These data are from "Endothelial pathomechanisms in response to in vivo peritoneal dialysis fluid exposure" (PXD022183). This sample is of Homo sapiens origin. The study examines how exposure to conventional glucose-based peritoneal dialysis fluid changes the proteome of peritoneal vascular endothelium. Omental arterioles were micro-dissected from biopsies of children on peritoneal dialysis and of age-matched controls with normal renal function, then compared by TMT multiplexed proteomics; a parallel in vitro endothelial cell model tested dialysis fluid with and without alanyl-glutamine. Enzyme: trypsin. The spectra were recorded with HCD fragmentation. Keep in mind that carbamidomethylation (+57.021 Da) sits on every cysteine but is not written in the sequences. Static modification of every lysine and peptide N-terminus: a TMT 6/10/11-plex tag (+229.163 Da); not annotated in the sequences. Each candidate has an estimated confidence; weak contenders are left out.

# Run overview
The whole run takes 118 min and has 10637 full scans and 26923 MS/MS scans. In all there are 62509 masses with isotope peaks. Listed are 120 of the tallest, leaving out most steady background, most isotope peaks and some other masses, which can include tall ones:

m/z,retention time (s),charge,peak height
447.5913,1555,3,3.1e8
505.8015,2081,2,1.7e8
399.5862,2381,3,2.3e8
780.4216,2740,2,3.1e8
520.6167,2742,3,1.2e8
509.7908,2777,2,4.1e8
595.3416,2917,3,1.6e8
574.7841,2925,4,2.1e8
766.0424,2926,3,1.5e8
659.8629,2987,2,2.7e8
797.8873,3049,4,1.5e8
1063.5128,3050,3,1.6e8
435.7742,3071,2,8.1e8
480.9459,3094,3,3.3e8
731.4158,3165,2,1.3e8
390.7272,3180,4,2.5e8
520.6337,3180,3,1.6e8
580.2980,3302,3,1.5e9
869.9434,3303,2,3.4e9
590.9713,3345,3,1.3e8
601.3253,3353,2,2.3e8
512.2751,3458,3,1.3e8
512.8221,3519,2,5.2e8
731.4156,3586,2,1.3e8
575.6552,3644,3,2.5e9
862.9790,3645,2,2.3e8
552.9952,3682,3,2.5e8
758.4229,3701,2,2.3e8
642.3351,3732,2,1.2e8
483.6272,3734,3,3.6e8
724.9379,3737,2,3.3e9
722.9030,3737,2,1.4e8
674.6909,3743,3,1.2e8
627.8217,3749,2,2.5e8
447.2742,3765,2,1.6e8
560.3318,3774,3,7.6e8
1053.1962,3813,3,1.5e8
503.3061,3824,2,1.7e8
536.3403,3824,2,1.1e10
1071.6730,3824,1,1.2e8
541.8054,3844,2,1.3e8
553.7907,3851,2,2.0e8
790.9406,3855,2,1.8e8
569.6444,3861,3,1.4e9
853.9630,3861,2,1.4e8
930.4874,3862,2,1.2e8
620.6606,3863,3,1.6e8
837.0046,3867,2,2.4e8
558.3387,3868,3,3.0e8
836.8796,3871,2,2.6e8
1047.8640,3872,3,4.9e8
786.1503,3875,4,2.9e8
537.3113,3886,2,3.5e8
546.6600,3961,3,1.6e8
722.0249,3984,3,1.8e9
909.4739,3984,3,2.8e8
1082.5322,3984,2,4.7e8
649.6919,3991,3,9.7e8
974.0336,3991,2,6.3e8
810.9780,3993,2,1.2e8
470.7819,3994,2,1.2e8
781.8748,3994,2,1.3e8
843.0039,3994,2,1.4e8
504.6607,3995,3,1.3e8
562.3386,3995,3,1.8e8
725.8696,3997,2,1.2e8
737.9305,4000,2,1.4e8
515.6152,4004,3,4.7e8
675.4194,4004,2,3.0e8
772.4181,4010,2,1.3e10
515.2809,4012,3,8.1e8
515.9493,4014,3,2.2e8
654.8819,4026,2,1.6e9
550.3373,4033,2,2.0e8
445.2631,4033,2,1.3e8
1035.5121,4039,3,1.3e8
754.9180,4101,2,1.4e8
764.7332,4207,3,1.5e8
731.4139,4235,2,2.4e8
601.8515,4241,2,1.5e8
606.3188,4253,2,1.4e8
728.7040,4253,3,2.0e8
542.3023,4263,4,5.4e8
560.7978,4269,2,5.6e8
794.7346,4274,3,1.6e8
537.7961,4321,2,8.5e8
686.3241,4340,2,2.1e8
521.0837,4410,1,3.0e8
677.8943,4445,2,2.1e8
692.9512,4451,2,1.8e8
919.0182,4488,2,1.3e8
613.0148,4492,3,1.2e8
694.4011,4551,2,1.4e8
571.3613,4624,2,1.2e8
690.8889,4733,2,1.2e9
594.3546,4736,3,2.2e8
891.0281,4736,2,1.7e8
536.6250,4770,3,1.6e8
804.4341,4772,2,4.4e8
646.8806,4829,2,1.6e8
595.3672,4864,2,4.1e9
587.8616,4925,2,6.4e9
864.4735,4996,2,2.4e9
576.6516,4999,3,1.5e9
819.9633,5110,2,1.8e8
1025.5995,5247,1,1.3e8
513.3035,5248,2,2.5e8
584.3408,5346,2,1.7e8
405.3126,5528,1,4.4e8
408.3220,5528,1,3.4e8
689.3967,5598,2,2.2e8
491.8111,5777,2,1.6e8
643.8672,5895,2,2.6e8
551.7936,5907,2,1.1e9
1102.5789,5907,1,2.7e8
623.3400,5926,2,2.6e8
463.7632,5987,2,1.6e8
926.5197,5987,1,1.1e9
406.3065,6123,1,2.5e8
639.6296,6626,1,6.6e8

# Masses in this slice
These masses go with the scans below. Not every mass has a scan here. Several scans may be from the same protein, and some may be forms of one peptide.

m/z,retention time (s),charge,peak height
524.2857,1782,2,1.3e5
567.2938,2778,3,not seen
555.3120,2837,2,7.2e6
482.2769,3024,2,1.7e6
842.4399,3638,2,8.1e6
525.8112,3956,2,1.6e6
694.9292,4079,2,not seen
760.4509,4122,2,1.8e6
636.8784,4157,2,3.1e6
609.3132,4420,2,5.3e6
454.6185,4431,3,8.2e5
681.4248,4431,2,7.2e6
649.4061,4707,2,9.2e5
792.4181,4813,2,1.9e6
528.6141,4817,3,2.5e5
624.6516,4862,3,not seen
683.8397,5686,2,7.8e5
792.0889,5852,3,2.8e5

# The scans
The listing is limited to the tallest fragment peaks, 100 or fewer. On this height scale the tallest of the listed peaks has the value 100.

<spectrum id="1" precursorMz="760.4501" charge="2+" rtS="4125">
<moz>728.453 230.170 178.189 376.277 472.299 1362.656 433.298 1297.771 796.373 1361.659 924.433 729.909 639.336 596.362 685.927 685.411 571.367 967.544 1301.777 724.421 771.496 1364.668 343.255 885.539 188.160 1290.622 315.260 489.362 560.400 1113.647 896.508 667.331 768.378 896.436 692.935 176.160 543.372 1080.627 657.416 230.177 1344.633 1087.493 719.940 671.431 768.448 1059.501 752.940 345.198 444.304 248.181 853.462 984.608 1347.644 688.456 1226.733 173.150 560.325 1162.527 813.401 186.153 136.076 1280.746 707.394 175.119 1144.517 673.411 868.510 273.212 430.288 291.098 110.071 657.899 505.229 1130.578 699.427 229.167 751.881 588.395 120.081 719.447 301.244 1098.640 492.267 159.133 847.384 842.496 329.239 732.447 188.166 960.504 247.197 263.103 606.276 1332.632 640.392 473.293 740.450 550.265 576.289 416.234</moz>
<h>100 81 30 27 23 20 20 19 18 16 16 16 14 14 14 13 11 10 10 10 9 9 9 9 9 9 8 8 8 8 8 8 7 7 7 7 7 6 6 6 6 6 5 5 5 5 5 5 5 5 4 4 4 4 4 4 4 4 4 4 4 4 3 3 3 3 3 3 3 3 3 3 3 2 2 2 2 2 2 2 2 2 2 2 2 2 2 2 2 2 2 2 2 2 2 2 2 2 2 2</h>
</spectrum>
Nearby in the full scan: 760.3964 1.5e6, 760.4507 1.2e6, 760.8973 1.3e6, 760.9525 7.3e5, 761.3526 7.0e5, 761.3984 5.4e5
Annotation: y1 (376.277); y2 (489.362); y3 (560.400); y4 (688.456); b1 (343.255); b2 (472.299); b3 (571.367); b4 (685.411); b6 (960.504); y4-NH3 (671.431); y5-CH4SO (771.496); y6-CH4SO (885.539); y7-CH4SO (984.608); y8-CH4SO (1113.647); b5-CH4SO (768.448); b6-CH4SO (896.508); b7-CH4SO (967.544); b8-CH4SO (1080.627); a1 (315.260); a2 (444.304); a3 (543.372); a4 (657.416); precursor-CH4SO++ (728.453); cleaved tag (230.170)
Peptide call: LEVNM[Oxidation]QALK
Conf.: almost certain
Protein: Myosin-11 (MYH11, P35749)

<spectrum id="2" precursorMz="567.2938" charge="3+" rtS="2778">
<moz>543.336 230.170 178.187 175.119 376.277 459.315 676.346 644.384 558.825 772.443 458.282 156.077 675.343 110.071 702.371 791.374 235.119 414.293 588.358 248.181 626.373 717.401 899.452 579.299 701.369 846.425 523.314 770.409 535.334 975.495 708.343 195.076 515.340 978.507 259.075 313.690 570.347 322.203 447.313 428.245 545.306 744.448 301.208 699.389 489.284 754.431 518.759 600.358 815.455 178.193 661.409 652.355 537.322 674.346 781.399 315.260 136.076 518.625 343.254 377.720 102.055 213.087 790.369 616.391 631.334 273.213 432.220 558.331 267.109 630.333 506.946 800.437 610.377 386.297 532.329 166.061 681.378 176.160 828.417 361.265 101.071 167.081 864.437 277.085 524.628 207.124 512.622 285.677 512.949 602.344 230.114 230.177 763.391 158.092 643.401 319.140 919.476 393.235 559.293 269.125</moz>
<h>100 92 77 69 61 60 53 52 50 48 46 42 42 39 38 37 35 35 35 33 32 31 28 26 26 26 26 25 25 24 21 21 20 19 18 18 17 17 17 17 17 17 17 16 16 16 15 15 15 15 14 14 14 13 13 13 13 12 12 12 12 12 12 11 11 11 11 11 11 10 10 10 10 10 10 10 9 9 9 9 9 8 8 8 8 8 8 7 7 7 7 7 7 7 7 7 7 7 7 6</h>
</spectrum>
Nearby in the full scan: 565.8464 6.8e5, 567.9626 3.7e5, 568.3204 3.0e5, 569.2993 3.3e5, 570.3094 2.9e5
Annotation: y1 (376.277); y2 (523.314); y3 (652.355); y4 (781.399); b1 (301.208); b2 (414.293); b3 (543.336); b4 (644.384); b5 (772.443); b6 (919.476); y2-CH4SO (459.315); y3-CH4SO (588.358); y4-CH4SO (717.401); y4-H2O (763.391); y5-CH4SO (864.437); b4-H2O (626.373); b5-H2O (754.431); a1 (273.213); a2 (386.297); a3 (515.340); a4 (616.391); a5 (744.448); imm Q (101.071); imm E (102.055); cleaved tag (230.170)
Peptide call: ALETQM[Oxidation]EEM[Oxidation]K
Conf.: almost certain
Protein: Myosin-11 (MYH11, P35749)

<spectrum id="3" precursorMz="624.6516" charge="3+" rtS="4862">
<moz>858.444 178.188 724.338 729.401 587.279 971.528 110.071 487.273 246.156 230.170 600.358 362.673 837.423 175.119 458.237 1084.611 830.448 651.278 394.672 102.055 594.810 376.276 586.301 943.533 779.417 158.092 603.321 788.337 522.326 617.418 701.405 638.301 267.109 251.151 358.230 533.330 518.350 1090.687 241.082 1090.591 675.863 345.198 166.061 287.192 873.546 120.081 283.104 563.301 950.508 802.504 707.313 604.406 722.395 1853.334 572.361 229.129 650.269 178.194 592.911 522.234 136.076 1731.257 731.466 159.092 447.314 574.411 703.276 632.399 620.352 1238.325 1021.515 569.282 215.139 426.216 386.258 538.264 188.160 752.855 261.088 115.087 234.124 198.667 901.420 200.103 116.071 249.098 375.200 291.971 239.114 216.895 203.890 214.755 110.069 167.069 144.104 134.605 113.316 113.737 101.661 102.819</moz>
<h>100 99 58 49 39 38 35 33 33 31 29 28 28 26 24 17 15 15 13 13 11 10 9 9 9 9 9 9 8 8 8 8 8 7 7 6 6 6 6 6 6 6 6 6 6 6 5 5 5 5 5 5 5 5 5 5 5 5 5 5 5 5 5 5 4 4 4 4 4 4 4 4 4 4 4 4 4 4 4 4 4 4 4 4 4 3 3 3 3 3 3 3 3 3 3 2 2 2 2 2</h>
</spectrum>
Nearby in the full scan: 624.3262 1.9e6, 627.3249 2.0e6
Annotation: y1 (175.119); y2 (246.156); y3 (375.200); y4 (522.234); y5 (651.278); y6 (788.337); y6++ (394.672); y7 (901.420); b1 (358.230); b2 (487.273); b3 (600.358); b4 (729.401); b5 (858.444); b6 (971.528); b7 (1084.611); b9++ (675.863); y1-NH3 (158.092); y2-NH3 (229.129); y4-CH4SO (458.237); y5-CH4SO (587.279); y6-CH4SO (724.338); y6-CH4SO++ (362.673); y7-CH4SO (837.423); y8-CH4SO (950.508); a3 (572.361); a4 (701.405); a5 (830.448); a6 (943.533); precursor-CH4SO+++ (603.321); imm E (102.055); imm H (110.071); cleaved tag (230.170)
Peptide call: QELEEILHEM[Oxidation]EAR
Conf.: almost certain
Protein: Myosin-11 (MYH11, P35749)
Likely also present: GVFVVAAK (2+, m/z 624.91): y1 (376.276); b2 (386.258); y2 (447.314); y3 (518.350); b3 (533.330); y4 (617.418); b4 (632.399); b5 (731.466); b6 (802.504); b7 (873.546)

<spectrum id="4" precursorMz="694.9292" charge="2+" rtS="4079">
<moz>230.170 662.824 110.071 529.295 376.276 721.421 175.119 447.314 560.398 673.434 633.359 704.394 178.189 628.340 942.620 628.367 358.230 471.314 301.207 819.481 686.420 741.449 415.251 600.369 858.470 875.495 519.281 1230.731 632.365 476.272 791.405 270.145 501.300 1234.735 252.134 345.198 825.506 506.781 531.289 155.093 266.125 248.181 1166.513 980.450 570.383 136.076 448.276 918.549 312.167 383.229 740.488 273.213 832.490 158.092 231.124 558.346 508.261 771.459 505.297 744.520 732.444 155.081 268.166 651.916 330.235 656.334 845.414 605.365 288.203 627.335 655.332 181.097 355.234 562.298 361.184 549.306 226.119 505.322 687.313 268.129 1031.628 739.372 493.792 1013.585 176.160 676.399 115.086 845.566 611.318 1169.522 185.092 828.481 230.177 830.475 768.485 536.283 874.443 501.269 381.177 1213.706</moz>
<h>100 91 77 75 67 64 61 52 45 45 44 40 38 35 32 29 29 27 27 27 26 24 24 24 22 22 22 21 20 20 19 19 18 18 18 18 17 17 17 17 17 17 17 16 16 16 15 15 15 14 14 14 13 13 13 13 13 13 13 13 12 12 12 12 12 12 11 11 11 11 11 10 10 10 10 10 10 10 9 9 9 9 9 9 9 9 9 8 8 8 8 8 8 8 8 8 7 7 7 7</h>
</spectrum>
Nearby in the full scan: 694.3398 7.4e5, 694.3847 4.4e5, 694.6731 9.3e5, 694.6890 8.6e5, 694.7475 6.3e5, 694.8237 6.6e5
Annotation: y1 (376.276); y2 (505.322); y4 (732.444); y5 (819.481); y6 (918.549); y7 (1031.628); b1 (358.230); b2 (471.314); b3 (570.383); b5 (771.459); b7 (1013.585); a1 (330.235); precursor-NH3++ (686.420); cleaved tag (230.170)
Peptide call: QLVSNLEK
Conf.: highly likely
Protein: Myosin-11 (MYH11, P35749)

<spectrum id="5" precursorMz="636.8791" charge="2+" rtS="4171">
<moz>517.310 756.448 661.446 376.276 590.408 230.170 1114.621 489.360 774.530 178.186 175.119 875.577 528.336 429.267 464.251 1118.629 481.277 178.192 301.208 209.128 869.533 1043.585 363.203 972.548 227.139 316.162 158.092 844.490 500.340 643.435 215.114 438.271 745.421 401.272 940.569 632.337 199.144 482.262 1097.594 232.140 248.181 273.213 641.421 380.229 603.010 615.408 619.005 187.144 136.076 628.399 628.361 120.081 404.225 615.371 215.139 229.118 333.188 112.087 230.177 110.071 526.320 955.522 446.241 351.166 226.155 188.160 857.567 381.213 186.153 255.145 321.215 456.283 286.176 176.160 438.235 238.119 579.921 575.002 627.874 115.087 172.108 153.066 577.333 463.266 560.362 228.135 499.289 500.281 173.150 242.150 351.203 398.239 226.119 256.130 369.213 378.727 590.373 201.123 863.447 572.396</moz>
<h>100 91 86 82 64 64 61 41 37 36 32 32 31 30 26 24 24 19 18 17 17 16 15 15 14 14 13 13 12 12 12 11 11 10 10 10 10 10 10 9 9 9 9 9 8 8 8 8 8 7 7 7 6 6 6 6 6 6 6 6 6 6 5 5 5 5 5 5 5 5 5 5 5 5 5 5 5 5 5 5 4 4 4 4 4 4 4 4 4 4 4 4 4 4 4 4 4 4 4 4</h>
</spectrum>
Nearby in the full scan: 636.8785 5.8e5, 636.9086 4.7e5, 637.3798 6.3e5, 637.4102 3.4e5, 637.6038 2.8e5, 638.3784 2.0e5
Annotation: y1 (175.119); y2 (232.140); y3 (333.188); y4 (404.225); y5 (517.310); y6 (632.337); y7 (745.421); y8 (844.490); y9 (972.548); b1 (301.208); b2 (429.267); b3 (528.336); b4 (641.421); b5 (756.448); b6 (869.533); b7 (940.569); y1-NH3 (158.092); y2-NH3 (215.114); y3-NH3 (316.162); y5-NH3 (500.281); y9-NH3 (955.522); a1 (273.213); a2 (401.272); a3 (500.340); precursor-H2O++ (627.874); precursor-NH3++ (628.361); internal IAT (286.176); imm R-NH3 (112.087); cleaved tag (230.170)
Peptide call: AQVIDIATGR
Conf.: almost certain
Protein: Cadherin-19 (CDH19, Q9H159)

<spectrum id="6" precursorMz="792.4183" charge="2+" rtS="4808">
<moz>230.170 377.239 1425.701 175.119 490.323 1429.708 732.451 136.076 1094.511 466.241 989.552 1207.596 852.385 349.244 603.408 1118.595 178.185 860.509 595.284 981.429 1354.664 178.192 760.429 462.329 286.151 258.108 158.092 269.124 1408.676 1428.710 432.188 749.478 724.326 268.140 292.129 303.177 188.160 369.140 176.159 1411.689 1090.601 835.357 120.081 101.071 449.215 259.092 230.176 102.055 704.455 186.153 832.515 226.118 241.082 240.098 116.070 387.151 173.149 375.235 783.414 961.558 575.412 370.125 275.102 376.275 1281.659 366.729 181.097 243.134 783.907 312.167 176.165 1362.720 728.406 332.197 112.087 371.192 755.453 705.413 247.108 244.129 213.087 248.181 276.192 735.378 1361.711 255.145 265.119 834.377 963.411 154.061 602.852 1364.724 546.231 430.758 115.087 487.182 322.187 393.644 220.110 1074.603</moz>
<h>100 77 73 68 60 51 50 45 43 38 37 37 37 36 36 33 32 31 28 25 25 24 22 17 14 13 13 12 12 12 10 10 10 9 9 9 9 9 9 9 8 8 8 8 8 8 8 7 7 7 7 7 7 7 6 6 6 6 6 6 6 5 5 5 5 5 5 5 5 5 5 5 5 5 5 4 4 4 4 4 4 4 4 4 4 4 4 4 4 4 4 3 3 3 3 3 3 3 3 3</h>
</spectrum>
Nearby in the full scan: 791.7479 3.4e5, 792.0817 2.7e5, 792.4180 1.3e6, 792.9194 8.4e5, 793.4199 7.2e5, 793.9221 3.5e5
Annotation: y1 (175.119); y2 (303.177); y3 (466.241); y4 (595.284); y5 (724.326); y6 (852.385); y7 (981.429); y8 (1094.511); y9 (1207.596); b1 (377.239); b2 (490.323); b3 (603.408); b4 (732.451); b5 (860.509); b6 (989.552); b7 (1118.595); b8 (1281.659); y1-NH3 (158.092); y2-NH3 (286.151); y3-NH3 (449.215); y6-H2O (834.377); y6-NH3 (835.357); y7-H2O (963.411); a1 (349.244); a2 (462.329); a3 (575.412); a4 (704.455); a5 (832.515); a6 (961.558); a7 (1090.601); precursor-H2O++ (783.414); precursor-NH3++ (783.907); internal EQ-H2O (240.098); internal EE-H2O (241.082); internal LE (243.134); internal EQ (258.108); internal EE (259.092); internal YQ (292.129); internal EQE-H2O (369.140); internal LEQ (371.192); internal EQE (387.151); imm Q (101.071); imm E (102.055); imm R-NH3 (112.087); imm F (120.081); imm Y (136.076); cleaved tag (230.170)
Peptide call: FILEQEEYQR
Conf.: almost certain
Protein: Myosin-11 (MYH11, P35749) (or a close relative)

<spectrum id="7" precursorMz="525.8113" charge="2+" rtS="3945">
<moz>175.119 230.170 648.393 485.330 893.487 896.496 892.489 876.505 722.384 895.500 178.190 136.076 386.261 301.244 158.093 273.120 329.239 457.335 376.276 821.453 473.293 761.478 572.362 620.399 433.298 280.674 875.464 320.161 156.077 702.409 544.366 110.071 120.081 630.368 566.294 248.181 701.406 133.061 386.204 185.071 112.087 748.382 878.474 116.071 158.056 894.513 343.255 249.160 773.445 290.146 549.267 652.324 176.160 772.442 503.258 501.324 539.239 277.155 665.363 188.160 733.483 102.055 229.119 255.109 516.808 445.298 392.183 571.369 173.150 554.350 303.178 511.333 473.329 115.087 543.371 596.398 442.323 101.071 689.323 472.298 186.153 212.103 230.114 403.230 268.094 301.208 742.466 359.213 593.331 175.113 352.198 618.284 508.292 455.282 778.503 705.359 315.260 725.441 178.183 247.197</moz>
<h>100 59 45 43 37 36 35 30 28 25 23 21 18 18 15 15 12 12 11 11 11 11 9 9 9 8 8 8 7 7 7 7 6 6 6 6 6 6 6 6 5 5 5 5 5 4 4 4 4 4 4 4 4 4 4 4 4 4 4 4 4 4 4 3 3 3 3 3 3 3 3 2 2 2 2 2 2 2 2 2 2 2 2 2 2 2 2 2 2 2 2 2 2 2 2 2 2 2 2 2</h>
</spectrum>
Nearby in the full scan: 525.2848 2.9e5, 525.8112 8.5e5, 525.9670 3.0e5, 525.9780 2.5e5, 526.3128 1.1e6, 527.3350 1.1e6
Annotation: y1 (175.119); y2 (290.146); y3 (403.230); y4 (566.294); y5 (665.363); y6 (722.384); b1 (329.239); b2 (386.261); b3 (485.330); b4 (648.393); b5 (761.478); b6 (876.505); y1-NH3 (158.093); y2-NH3 (273.120); y3-NH3 (386.204); y4-NH3 (549.267); y6-NH3 (705.359); a1 (301.244); a3 (457.335); a4 (620.399); a5 (733.483); precursor-H2O++ (516.808); internal LD (229.119); internal YL-CO (249.160); internal YL (277.155); internal GVY (320.161); internal YLD (392.183); imm R-NH3 (112.087); imm Y (136.076); cleaved tag (230.170)
Peptide call: VGVYLDR
Conf.: almost certain
Protein: E3 ubiquitin-protein ligase TRIM4 (TRIM4, Q9C037)

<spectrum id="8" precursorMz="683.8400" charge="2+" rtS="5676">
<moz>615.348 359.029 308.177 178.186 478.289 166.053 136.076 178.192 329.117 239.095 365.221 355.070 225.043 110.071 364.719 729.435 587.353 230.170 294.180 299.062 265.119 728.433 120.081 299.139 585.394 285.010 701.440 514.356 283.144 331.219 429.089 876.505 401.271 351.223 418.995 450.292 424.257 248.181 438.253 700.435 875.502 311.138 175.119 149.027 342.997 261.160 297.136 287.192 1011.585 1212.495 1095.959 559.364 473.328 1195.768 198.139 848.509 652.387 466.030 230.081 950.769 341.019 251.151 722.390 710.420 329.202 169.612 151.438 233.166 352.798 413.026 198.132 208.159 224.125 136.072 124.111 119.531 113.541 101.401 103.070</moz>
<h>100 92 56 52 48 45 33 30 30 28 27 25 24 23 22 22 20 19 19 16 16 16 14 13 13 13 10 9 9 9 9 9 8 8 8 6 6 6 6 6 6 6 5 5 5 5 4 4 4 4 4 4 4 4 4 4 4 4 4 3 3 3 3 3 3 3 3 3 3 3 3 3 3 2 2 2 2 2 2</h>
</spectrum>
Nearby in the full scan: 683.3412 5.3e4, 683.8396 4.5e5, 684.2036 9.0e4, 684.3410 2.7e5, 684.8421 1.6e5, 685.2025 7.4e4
Annotation: y1 (166.053); y2 (329.117); b1 (331.219); b2 (478.289); b3 (615.348); b4 (728.433); b4++ (364.719); b5 (875.502); b5++ (438.253); y2-CH4SO (265.119); b4-H2O (710.420); a2 (450.292); a3 (587.353); a4 (700.435); imm H (110.071); imm F (120.081); imm Y (136.076); cleaved tag (230.170)
Peptide call: TFHIFYYM[Oxidation]
Conf.: almost certain
Protein: Myosin-11 (MYH11, P35749)

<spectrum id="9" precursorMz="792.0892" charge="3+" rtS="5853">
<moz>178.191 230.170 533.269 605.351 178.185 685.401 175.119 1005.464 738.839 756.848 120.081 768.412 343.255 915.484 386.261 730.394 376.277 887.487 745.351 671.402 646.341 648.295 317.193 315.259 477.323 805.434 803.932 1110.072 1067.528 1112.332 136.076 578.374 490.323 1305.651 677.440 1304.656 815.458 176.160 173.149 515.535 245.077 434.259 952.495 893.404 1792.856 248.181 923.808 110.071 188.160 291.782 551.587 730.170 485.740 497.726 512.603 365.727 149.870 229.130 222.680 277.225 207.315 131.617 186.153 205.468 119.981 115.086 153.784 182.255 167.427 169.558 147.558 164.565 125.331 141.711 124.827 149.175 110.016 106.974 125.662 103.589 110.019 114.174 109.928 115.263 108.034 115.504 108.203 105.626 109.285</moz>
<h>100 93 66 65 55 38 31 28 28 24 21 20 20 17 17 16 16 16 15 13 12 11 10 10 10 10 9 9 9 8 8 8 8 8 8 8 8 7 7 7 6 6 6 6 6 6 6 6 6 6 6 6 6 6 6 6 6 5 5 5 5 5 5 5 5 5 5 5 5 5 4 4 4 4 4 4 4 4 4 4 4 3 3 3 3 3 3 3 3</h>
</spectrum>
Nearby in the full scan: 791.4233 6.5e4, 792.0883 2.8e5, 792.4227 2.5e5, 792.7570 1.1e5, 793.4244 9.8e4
Annotation: y1 (175.119); y3 (317.193); y5 (533.269); y6 (648.295); y7 (745.351); y9 (1005.464); y11++ (730.394); y12++ (803.932); b1 (343.255); b2 (490.323); b3 (605.351); b4 (768.412); b5 (915.484); b7++ (685.401); b9++ (815.458); y2-NH3 (229.130); a1 (315.259); a5 (887.487); imm F (120.081); imm Y (136.076); cleaved tag (230.170)
Peptide call: LFDYFPKPYPN[Deamidated]SEAAR
Conf.: almost certain
Protein: Cytochrome c1, heme protein, mitochondrial (CYC1, P08574)

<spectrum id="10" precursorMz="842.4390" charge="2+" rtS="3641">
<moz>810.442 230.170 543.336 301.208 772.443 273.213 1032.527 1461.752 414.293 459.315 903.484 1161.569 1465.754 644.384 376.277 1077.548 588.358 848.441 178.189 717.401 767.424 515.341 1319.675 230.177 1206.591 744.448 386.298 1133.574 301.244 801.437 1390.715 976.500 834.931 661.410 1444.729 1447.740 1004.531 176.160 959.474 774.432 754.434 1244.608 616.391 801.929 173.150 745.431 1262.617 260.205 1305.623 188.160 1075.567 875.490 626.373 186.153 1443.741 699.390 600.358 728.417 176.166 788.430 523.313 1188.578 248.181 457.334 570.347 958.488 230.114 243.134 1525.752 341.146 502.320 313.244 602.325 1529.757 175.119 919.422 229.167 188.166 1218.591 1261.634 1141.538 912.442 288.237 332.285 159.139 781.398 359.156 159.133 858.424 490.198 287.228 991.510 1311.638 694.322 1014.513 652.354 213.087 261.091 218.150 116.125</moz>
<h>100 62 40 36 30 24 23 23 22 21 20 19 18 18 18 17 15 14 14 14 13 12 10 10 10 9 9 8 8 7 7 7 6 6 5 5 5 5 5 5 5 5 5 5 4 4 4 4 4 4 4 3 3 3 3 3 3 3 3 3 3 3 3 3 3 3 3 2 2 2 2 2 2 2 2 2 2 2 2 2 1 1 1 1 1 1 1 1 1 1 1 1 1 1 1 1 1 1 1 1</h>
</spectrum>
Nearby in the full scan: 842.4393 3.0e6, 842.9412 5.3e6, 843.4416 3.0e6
Relative to scan 2, the neutral mass is about 16.00 Da lighter. Recurring here: scan 2's b2, b3, b4, b5, y1, y2, y3 and y4. Shifted by that mass: that scan's b6 to 903.484.
Annotation: y1 (376.277); y2 (523.313); y3 (652.354); y4 (781.398); y5 (912.442); y7 (1141.538); b1 (301.208); b2 (414.293); b3 (543.336); b4 (644.384); b5 (772.443); b6 (903.484); b7 (1032.527); b8 (1161.569); y2-CH4SO (459.315); y3-CH4SO (588.358); y4-CH4SO (717.401); y5-CH4SO (848.441); y6-CH4SO (976.500); y7-CH4SO (1077.548); y8-CH4SO (1206.591); y9-CH4SO (1319.675); b4-H2O (626.373); b5-H2O (754.434); b7-H2O (1014.513); b9-CH4SO (1244.608); a1 (273.213); a2 (386.298); a3 (515.341); a4 (616.391); a5 (744.448); a6 (875.490); a7 (1004.531); a8 (1133.574); precursor-CH4SO++ (810.442); internal ETQ-H2O (341.146); internal ETQ (359.156); internal ETQM (490.198); cleaved tag (230.170)
Peptide call: ALETQMEEM[Oxidation]K
Conf.: almost certain
Protein: Myosin-11 (MYH11, P35749)

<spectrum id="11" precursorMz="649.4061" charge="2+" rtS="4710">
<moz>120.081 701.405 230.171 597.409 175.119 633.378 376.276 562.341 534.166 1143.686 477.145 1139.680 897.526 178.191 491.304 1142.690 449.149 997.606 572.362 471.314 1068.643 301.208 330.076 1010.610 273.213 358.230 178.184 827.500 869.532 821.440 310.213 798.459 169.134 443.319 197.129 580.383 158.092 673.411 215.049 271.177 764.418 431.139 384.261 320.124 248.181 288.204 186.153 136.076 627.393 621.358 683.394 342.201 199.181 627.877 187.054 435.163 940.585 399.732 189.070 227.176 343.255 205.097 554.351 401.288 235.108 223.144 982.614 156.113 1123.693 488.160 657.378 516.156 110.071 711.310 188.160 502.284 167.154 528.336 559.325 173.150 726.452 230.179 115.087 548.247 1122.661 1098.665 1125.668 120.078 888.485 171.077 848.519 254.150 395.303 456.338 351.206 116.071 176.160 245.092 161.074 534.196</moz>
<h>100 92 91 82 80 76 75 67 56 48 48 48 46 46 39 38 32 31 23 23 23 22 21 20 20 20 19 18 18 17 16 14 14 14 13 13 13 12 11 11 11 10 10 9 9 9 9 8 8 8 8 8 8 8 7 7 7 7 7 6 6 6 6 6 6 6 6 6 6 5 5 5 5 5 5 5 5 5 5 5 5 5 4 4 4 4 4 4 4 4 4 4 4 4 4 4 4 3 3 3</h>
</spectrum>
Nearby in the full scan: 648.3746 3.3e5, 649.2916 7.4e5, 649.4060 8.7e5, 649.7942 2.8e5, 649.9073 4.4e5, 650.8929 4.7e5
Annotation: y1 (175.119); y2 (288.204); y3 (401.288); y5 (597.409); y6 (726.452); y7 (827.500); y8 (940.585); y9 (997.606); b1 (301.208); b2 (358.230); b3 (471.314); b4 (572.362); b5 (701.405); b6 (798.459); b7 (897.526); b8 (1010.610); b9 (1123.693); y1-NH3 (158.092); y2-NH3 (271.177); y3-NH3 (384.261); y5-NH3 (580.383); b4-H2O (554.351); b5-H2O (683.394); a1 (273.213); a3 (443.319); a5 (673.411); a7 (869.532); a8 (982.614); internal PVL (310.213); cleaved tag (230.171)
Peptide call: AGLTEPVLIR
Conf.: almost certain
Protein: ATP-dependent RNA helicase DDX54 (DDX54, Q8TDD1)

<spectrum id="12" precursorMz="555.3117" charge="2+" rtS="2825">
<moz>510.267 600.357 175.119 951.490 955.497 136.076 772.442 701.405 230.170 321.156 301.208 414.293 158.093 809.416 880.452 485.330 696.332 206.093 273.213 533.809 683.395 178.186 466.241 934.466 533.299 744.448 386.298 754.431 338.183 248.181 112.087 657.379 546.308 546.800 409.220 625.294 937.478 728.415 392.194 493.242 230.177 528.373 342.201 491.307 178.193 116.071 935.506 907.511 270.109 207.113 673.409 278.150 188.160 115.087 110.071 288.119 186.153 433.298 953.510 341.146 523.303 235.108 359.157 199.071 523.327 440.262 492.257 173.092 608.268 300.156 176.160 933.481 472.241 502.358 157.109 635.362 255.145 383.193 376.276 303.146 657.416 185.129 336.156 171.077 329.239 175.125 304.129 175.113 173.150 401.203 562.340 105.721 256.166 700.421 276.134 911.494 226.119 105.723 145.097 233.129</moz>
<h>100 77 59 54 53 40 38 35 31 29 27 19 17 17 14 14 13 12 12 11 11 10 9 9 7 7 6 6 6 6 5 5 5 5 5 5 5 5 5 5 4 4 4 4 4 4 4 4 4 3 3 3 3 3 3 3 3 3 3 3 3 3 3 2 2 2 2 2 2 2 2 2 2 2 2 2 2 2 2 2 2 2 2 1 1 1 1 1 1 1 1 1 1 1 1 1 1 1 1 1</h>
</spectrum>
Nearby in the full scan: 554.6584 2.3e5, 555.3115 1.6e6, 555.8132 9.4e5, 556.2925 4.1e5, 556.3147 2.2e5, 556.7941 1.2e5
Annotation: y1 (175.119); y2 (338.183); y3 (409.220); y4 (510.267); y5 (625.294); y6 (696.332); y7 (809.416); b1 (301.208); b2 (414.293); b3 (485.330); b4 (600.357); b5 (701.405); b6 (772.442); b7 (935.506); y1-H2O (157.109); y1-NH3 (158.093); y2-NH3 (321.156); y3-NH3 (392.194); y4-H2O (492.257); y4-NH3 (493.242); y5-NH3 (608.268); b5-H2O (683.395); b6-H2O (754.431); a1 (273.213); a2 (386.298); a5 (673.409); a6 (744.448); a7 (907.511); precursor-H2O++ (546.308); precursor-NH3++ (546.800); internal TA-CO (145.097); internal TA (173.092); internal IA (185.129); internal AY-CO (207.113); internal AY (235.108); internal ADT-H2O (270.109); internal ADT (288.119); internal IAD (300.156); internal TAY (336.156); internal ADTA (359.157); internal IADT (401.203); imm R-NH3 (112.087); imm Y (136.076); cleaved tag (230.170)
Peptide call: AIADTAYR
Conf.: almost certain
Protein: Myosin-11 (MYH11, P35749)

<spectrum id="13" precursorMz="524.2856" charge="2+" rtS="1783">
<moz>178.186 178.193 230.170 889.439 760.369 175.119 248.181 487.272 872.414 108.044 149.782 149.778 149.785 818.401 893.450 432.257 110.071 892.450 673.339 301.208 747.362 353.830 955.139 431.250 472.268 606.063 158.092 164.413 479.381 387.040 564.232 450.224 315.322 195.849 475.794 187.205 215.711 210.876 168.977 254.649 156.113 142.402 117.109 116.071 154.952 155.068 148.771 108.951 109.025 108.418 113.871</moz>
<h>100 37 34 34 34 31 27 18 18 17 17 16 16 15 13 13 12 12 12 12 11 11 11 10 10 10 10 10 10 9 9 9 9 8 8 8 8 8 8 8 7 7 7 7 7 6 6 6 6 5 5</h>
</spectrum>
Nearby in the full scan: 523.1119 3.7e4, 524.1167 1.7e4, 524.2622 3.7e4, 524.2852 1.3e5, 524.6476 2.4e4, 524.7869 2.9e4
Annotation: y1 (175.119); y4 (432.257); y7 (747.362); b1 (301.208); b3 (487.272); b5 (673.339); b6 (760.369); y1-NH3 (158.092); cleaved tag (230.170)
Peptide call: AGEEGSIR
Conf.: more likely than not
Protein: Cell adhesion molecule 1 (CADM1, Q9BY67), if the peptide is right

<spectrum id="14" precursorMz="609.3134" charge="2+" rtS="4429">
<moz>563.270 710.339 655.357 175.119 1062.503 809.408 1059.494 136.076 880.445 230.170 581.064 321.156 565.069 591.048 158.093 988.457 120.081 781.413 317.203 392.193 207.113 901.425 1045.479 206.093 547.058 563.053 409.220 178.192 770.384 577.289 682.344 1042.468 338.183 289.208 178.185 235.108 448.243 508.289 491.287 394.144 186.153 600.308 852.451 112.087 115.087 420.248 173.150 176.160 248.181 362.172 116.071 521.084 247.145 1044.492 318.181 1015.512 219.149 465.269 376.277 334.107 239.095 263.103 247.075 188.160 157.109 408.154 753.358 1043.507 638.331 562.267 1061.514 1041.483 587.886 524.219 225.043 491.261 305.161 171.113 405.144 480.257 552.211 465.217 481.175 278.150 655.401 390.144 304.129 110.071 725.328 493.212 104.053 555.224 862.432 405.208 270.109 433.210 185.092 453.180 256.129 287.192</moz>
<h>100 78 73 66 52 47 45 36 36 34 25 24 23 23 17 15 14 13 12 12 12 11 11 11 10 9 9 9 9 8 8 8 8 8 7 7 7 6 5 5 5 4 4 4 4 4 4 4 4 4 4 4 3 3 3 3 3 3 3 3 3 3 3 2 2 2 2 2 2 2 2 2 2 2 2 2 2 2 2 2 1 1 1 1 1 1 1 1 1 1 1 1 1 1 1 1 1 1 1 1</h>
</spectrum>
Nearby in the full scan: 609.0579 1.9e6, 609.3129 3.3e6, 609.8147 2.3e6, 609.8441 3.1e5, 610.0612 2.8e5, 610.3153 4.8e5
Annotation: y1 (175.119); y2 (338.183); y3 (409.220); y4 (508.289); y5 (655.357); y6 (770.384); y7 (901.425); b1 (317.203); b2 (448.243); b3 (563.270); b4 (710.339); b5 (809.408); b6 (880.445); b7 (1043.507); y1-H2O (157.109); y1-NH3 (158.093); y2-NH3 (321.156); y3-NH3 (392.193); y4-NH3 (491.261); y5-NH3 (638.331); y6-NH3 (753.358); b6-H2O (862.432); a1 (289.208); a2 (420.248); a4 (682.344); a5 (781.413); a6 (852.451); a7 (1015.512); precursor-H2O++ (600.308); internal VA (171.113); internal AY-CO (207.113); internal FV-CO (219.149); internal AY (235.108); internal MD (247.075); internal FV (247.145); internal DF (263.103); internal FVA (318.181); internal DFV (362.172); internal MDF (394.144); internal DFVA (433.210); internal MDFV (493.212); imm M (104.053); imm R-NH3 (112.087); imm F (120.081); imm Y (136.076); cleaved tag (230.170)
Peptide call: SMDFVAYR
Conf.: almost certain
Protein: Cytochrome c1, heme protein, mitochondrial (CYC1, P08574)

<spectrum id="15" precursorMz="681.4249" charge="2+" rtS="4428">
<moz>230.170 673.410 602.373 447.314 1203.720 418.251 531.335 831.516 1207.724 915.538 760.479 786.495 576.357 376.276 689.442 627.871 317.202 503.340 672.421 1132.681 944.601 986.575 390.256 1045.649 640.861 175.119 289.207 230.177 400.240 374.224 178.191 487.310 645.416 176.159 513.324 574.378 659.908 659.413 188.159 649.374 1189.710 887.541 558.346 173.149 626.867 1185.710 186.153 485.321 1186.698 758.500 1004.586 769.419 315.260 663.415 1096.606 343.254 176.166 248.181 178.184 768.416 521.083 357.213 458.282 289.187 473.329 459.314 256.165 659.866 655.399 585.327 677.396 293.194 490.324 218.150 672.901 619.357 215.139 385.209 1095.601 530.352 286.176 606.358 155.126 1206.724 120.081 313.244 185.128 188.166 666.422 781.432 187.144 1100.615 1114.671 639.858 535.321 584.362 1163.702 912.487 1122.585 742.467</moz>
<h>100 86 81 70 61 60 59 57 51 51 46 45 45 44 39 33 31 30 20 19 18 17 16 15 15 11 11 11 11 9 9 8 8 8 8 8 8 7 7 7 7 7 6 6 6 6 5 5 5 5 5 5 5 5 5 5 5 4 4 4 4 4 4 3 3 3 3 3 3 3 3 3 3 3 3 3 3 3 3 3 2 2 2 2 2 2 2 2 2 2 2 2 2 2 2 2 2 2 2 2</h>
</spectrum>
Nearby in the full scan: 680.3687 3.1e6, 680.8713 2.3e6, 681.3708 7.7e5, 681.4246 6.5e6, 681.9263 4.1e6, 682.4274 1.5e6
Annotation: y1 (376.276); y2 (447.314); y3 (576.357); y4 (689.442); y5 (760.479); y6 (831.516); y7 (944.601); y8 (1045.649); b1 (317.202); b2 (418.251); b3 (531.335); b4 (602.373); b5 (673.410); b6 (786.495); b7 (915.538); b8 (986.575); y3-H2O (558.346); y5-H2O (742.467); b2-H2O (400.240); b3-H2O (513.324); b4-H2O (584.362); b5-H2O (655.399); a1 (289.207); a2 (390.256); a3 (503.340); a4 (574.378); a5 (645.416); a6 (758.500); a7 (887.541); precursor-H2O++ (672.421); internal IA (185.128); internal TI-CO (187.144); internal TI (215.139); internal IAA (256.165); internal TIA (286.176); internal TIAA (357.213); internal AALE (385.209); cleaved tag (230.170)
Peptide call: STIAALEAK
Conf.: almost certain
Protein: Myosin-11 (MYH11, P35749)

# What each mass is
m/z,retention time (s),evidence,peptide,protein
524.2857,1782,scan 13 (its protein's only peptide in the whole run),AGEEGSIR (uncertain),"CADM1, if the peptide is right (rests on one peptide)"
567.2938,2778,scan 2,ALETQM[Oxidation]EEM[Oxidation]K,MYH11
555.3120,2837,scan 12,AIADTAYR,MYH11
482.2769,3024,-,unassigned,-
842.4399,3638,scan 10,ALETQMEEM[Oxidation]K,MYH11
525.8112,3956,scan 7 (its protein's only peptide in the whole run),VGVYLDR,TRIM4 (rests on one peptide)
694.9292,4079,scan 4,QLVSNLEK,MYH11
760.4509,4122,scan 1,LEVNM[Oxidation]QALK,MYH11
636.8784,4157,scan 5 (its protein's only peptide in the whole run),AQVIDIATGR,CDH19 (rests on one peptide)
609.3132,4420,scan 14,SMDFVAYR,CYC1
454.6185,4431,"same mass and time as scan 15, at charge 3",STIAALEAK,MYH11
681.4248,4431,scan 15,STIAALEAK,MYH11
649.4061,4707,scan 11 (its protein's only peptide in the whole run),AGLTEPVLIR,DDX54 (rests on one peptide)
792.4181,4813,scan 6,FILEQEEYQR,MYH11 (or a close relative)
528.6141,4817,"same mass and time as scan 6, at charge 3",FILEQEEYQR,MYH11 (or a close relative)
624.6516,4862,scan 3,QELEEILHEM[Oxidation]EAR,MYH11
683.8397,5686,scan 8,TFHIFYYM[Oxidation],MYH11
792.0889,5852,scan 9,LFDYFPKPYPN[Deamidated]SEAAR,CYC1

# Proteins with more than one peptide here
- Scans 1, 2, 3, 4, 6, 8, 10, 12 and 15: 8 peptides of Myosin-11 (MYH11, P35749). These scans cover residues 156-163, 280-287, 492-501, 918-930, 1441-1448, 1536-1545, 1565-1573 and 1814-1822 of its 1972 residues. 1 of the peptides could also come from a close relative.
- Scans 9 and 14: 2 peptides of Cytochrome c1, heme protein, mitochondrial (CYC1, P08574). These scans cover residues 126-133 and 171-186 of its 325 residues.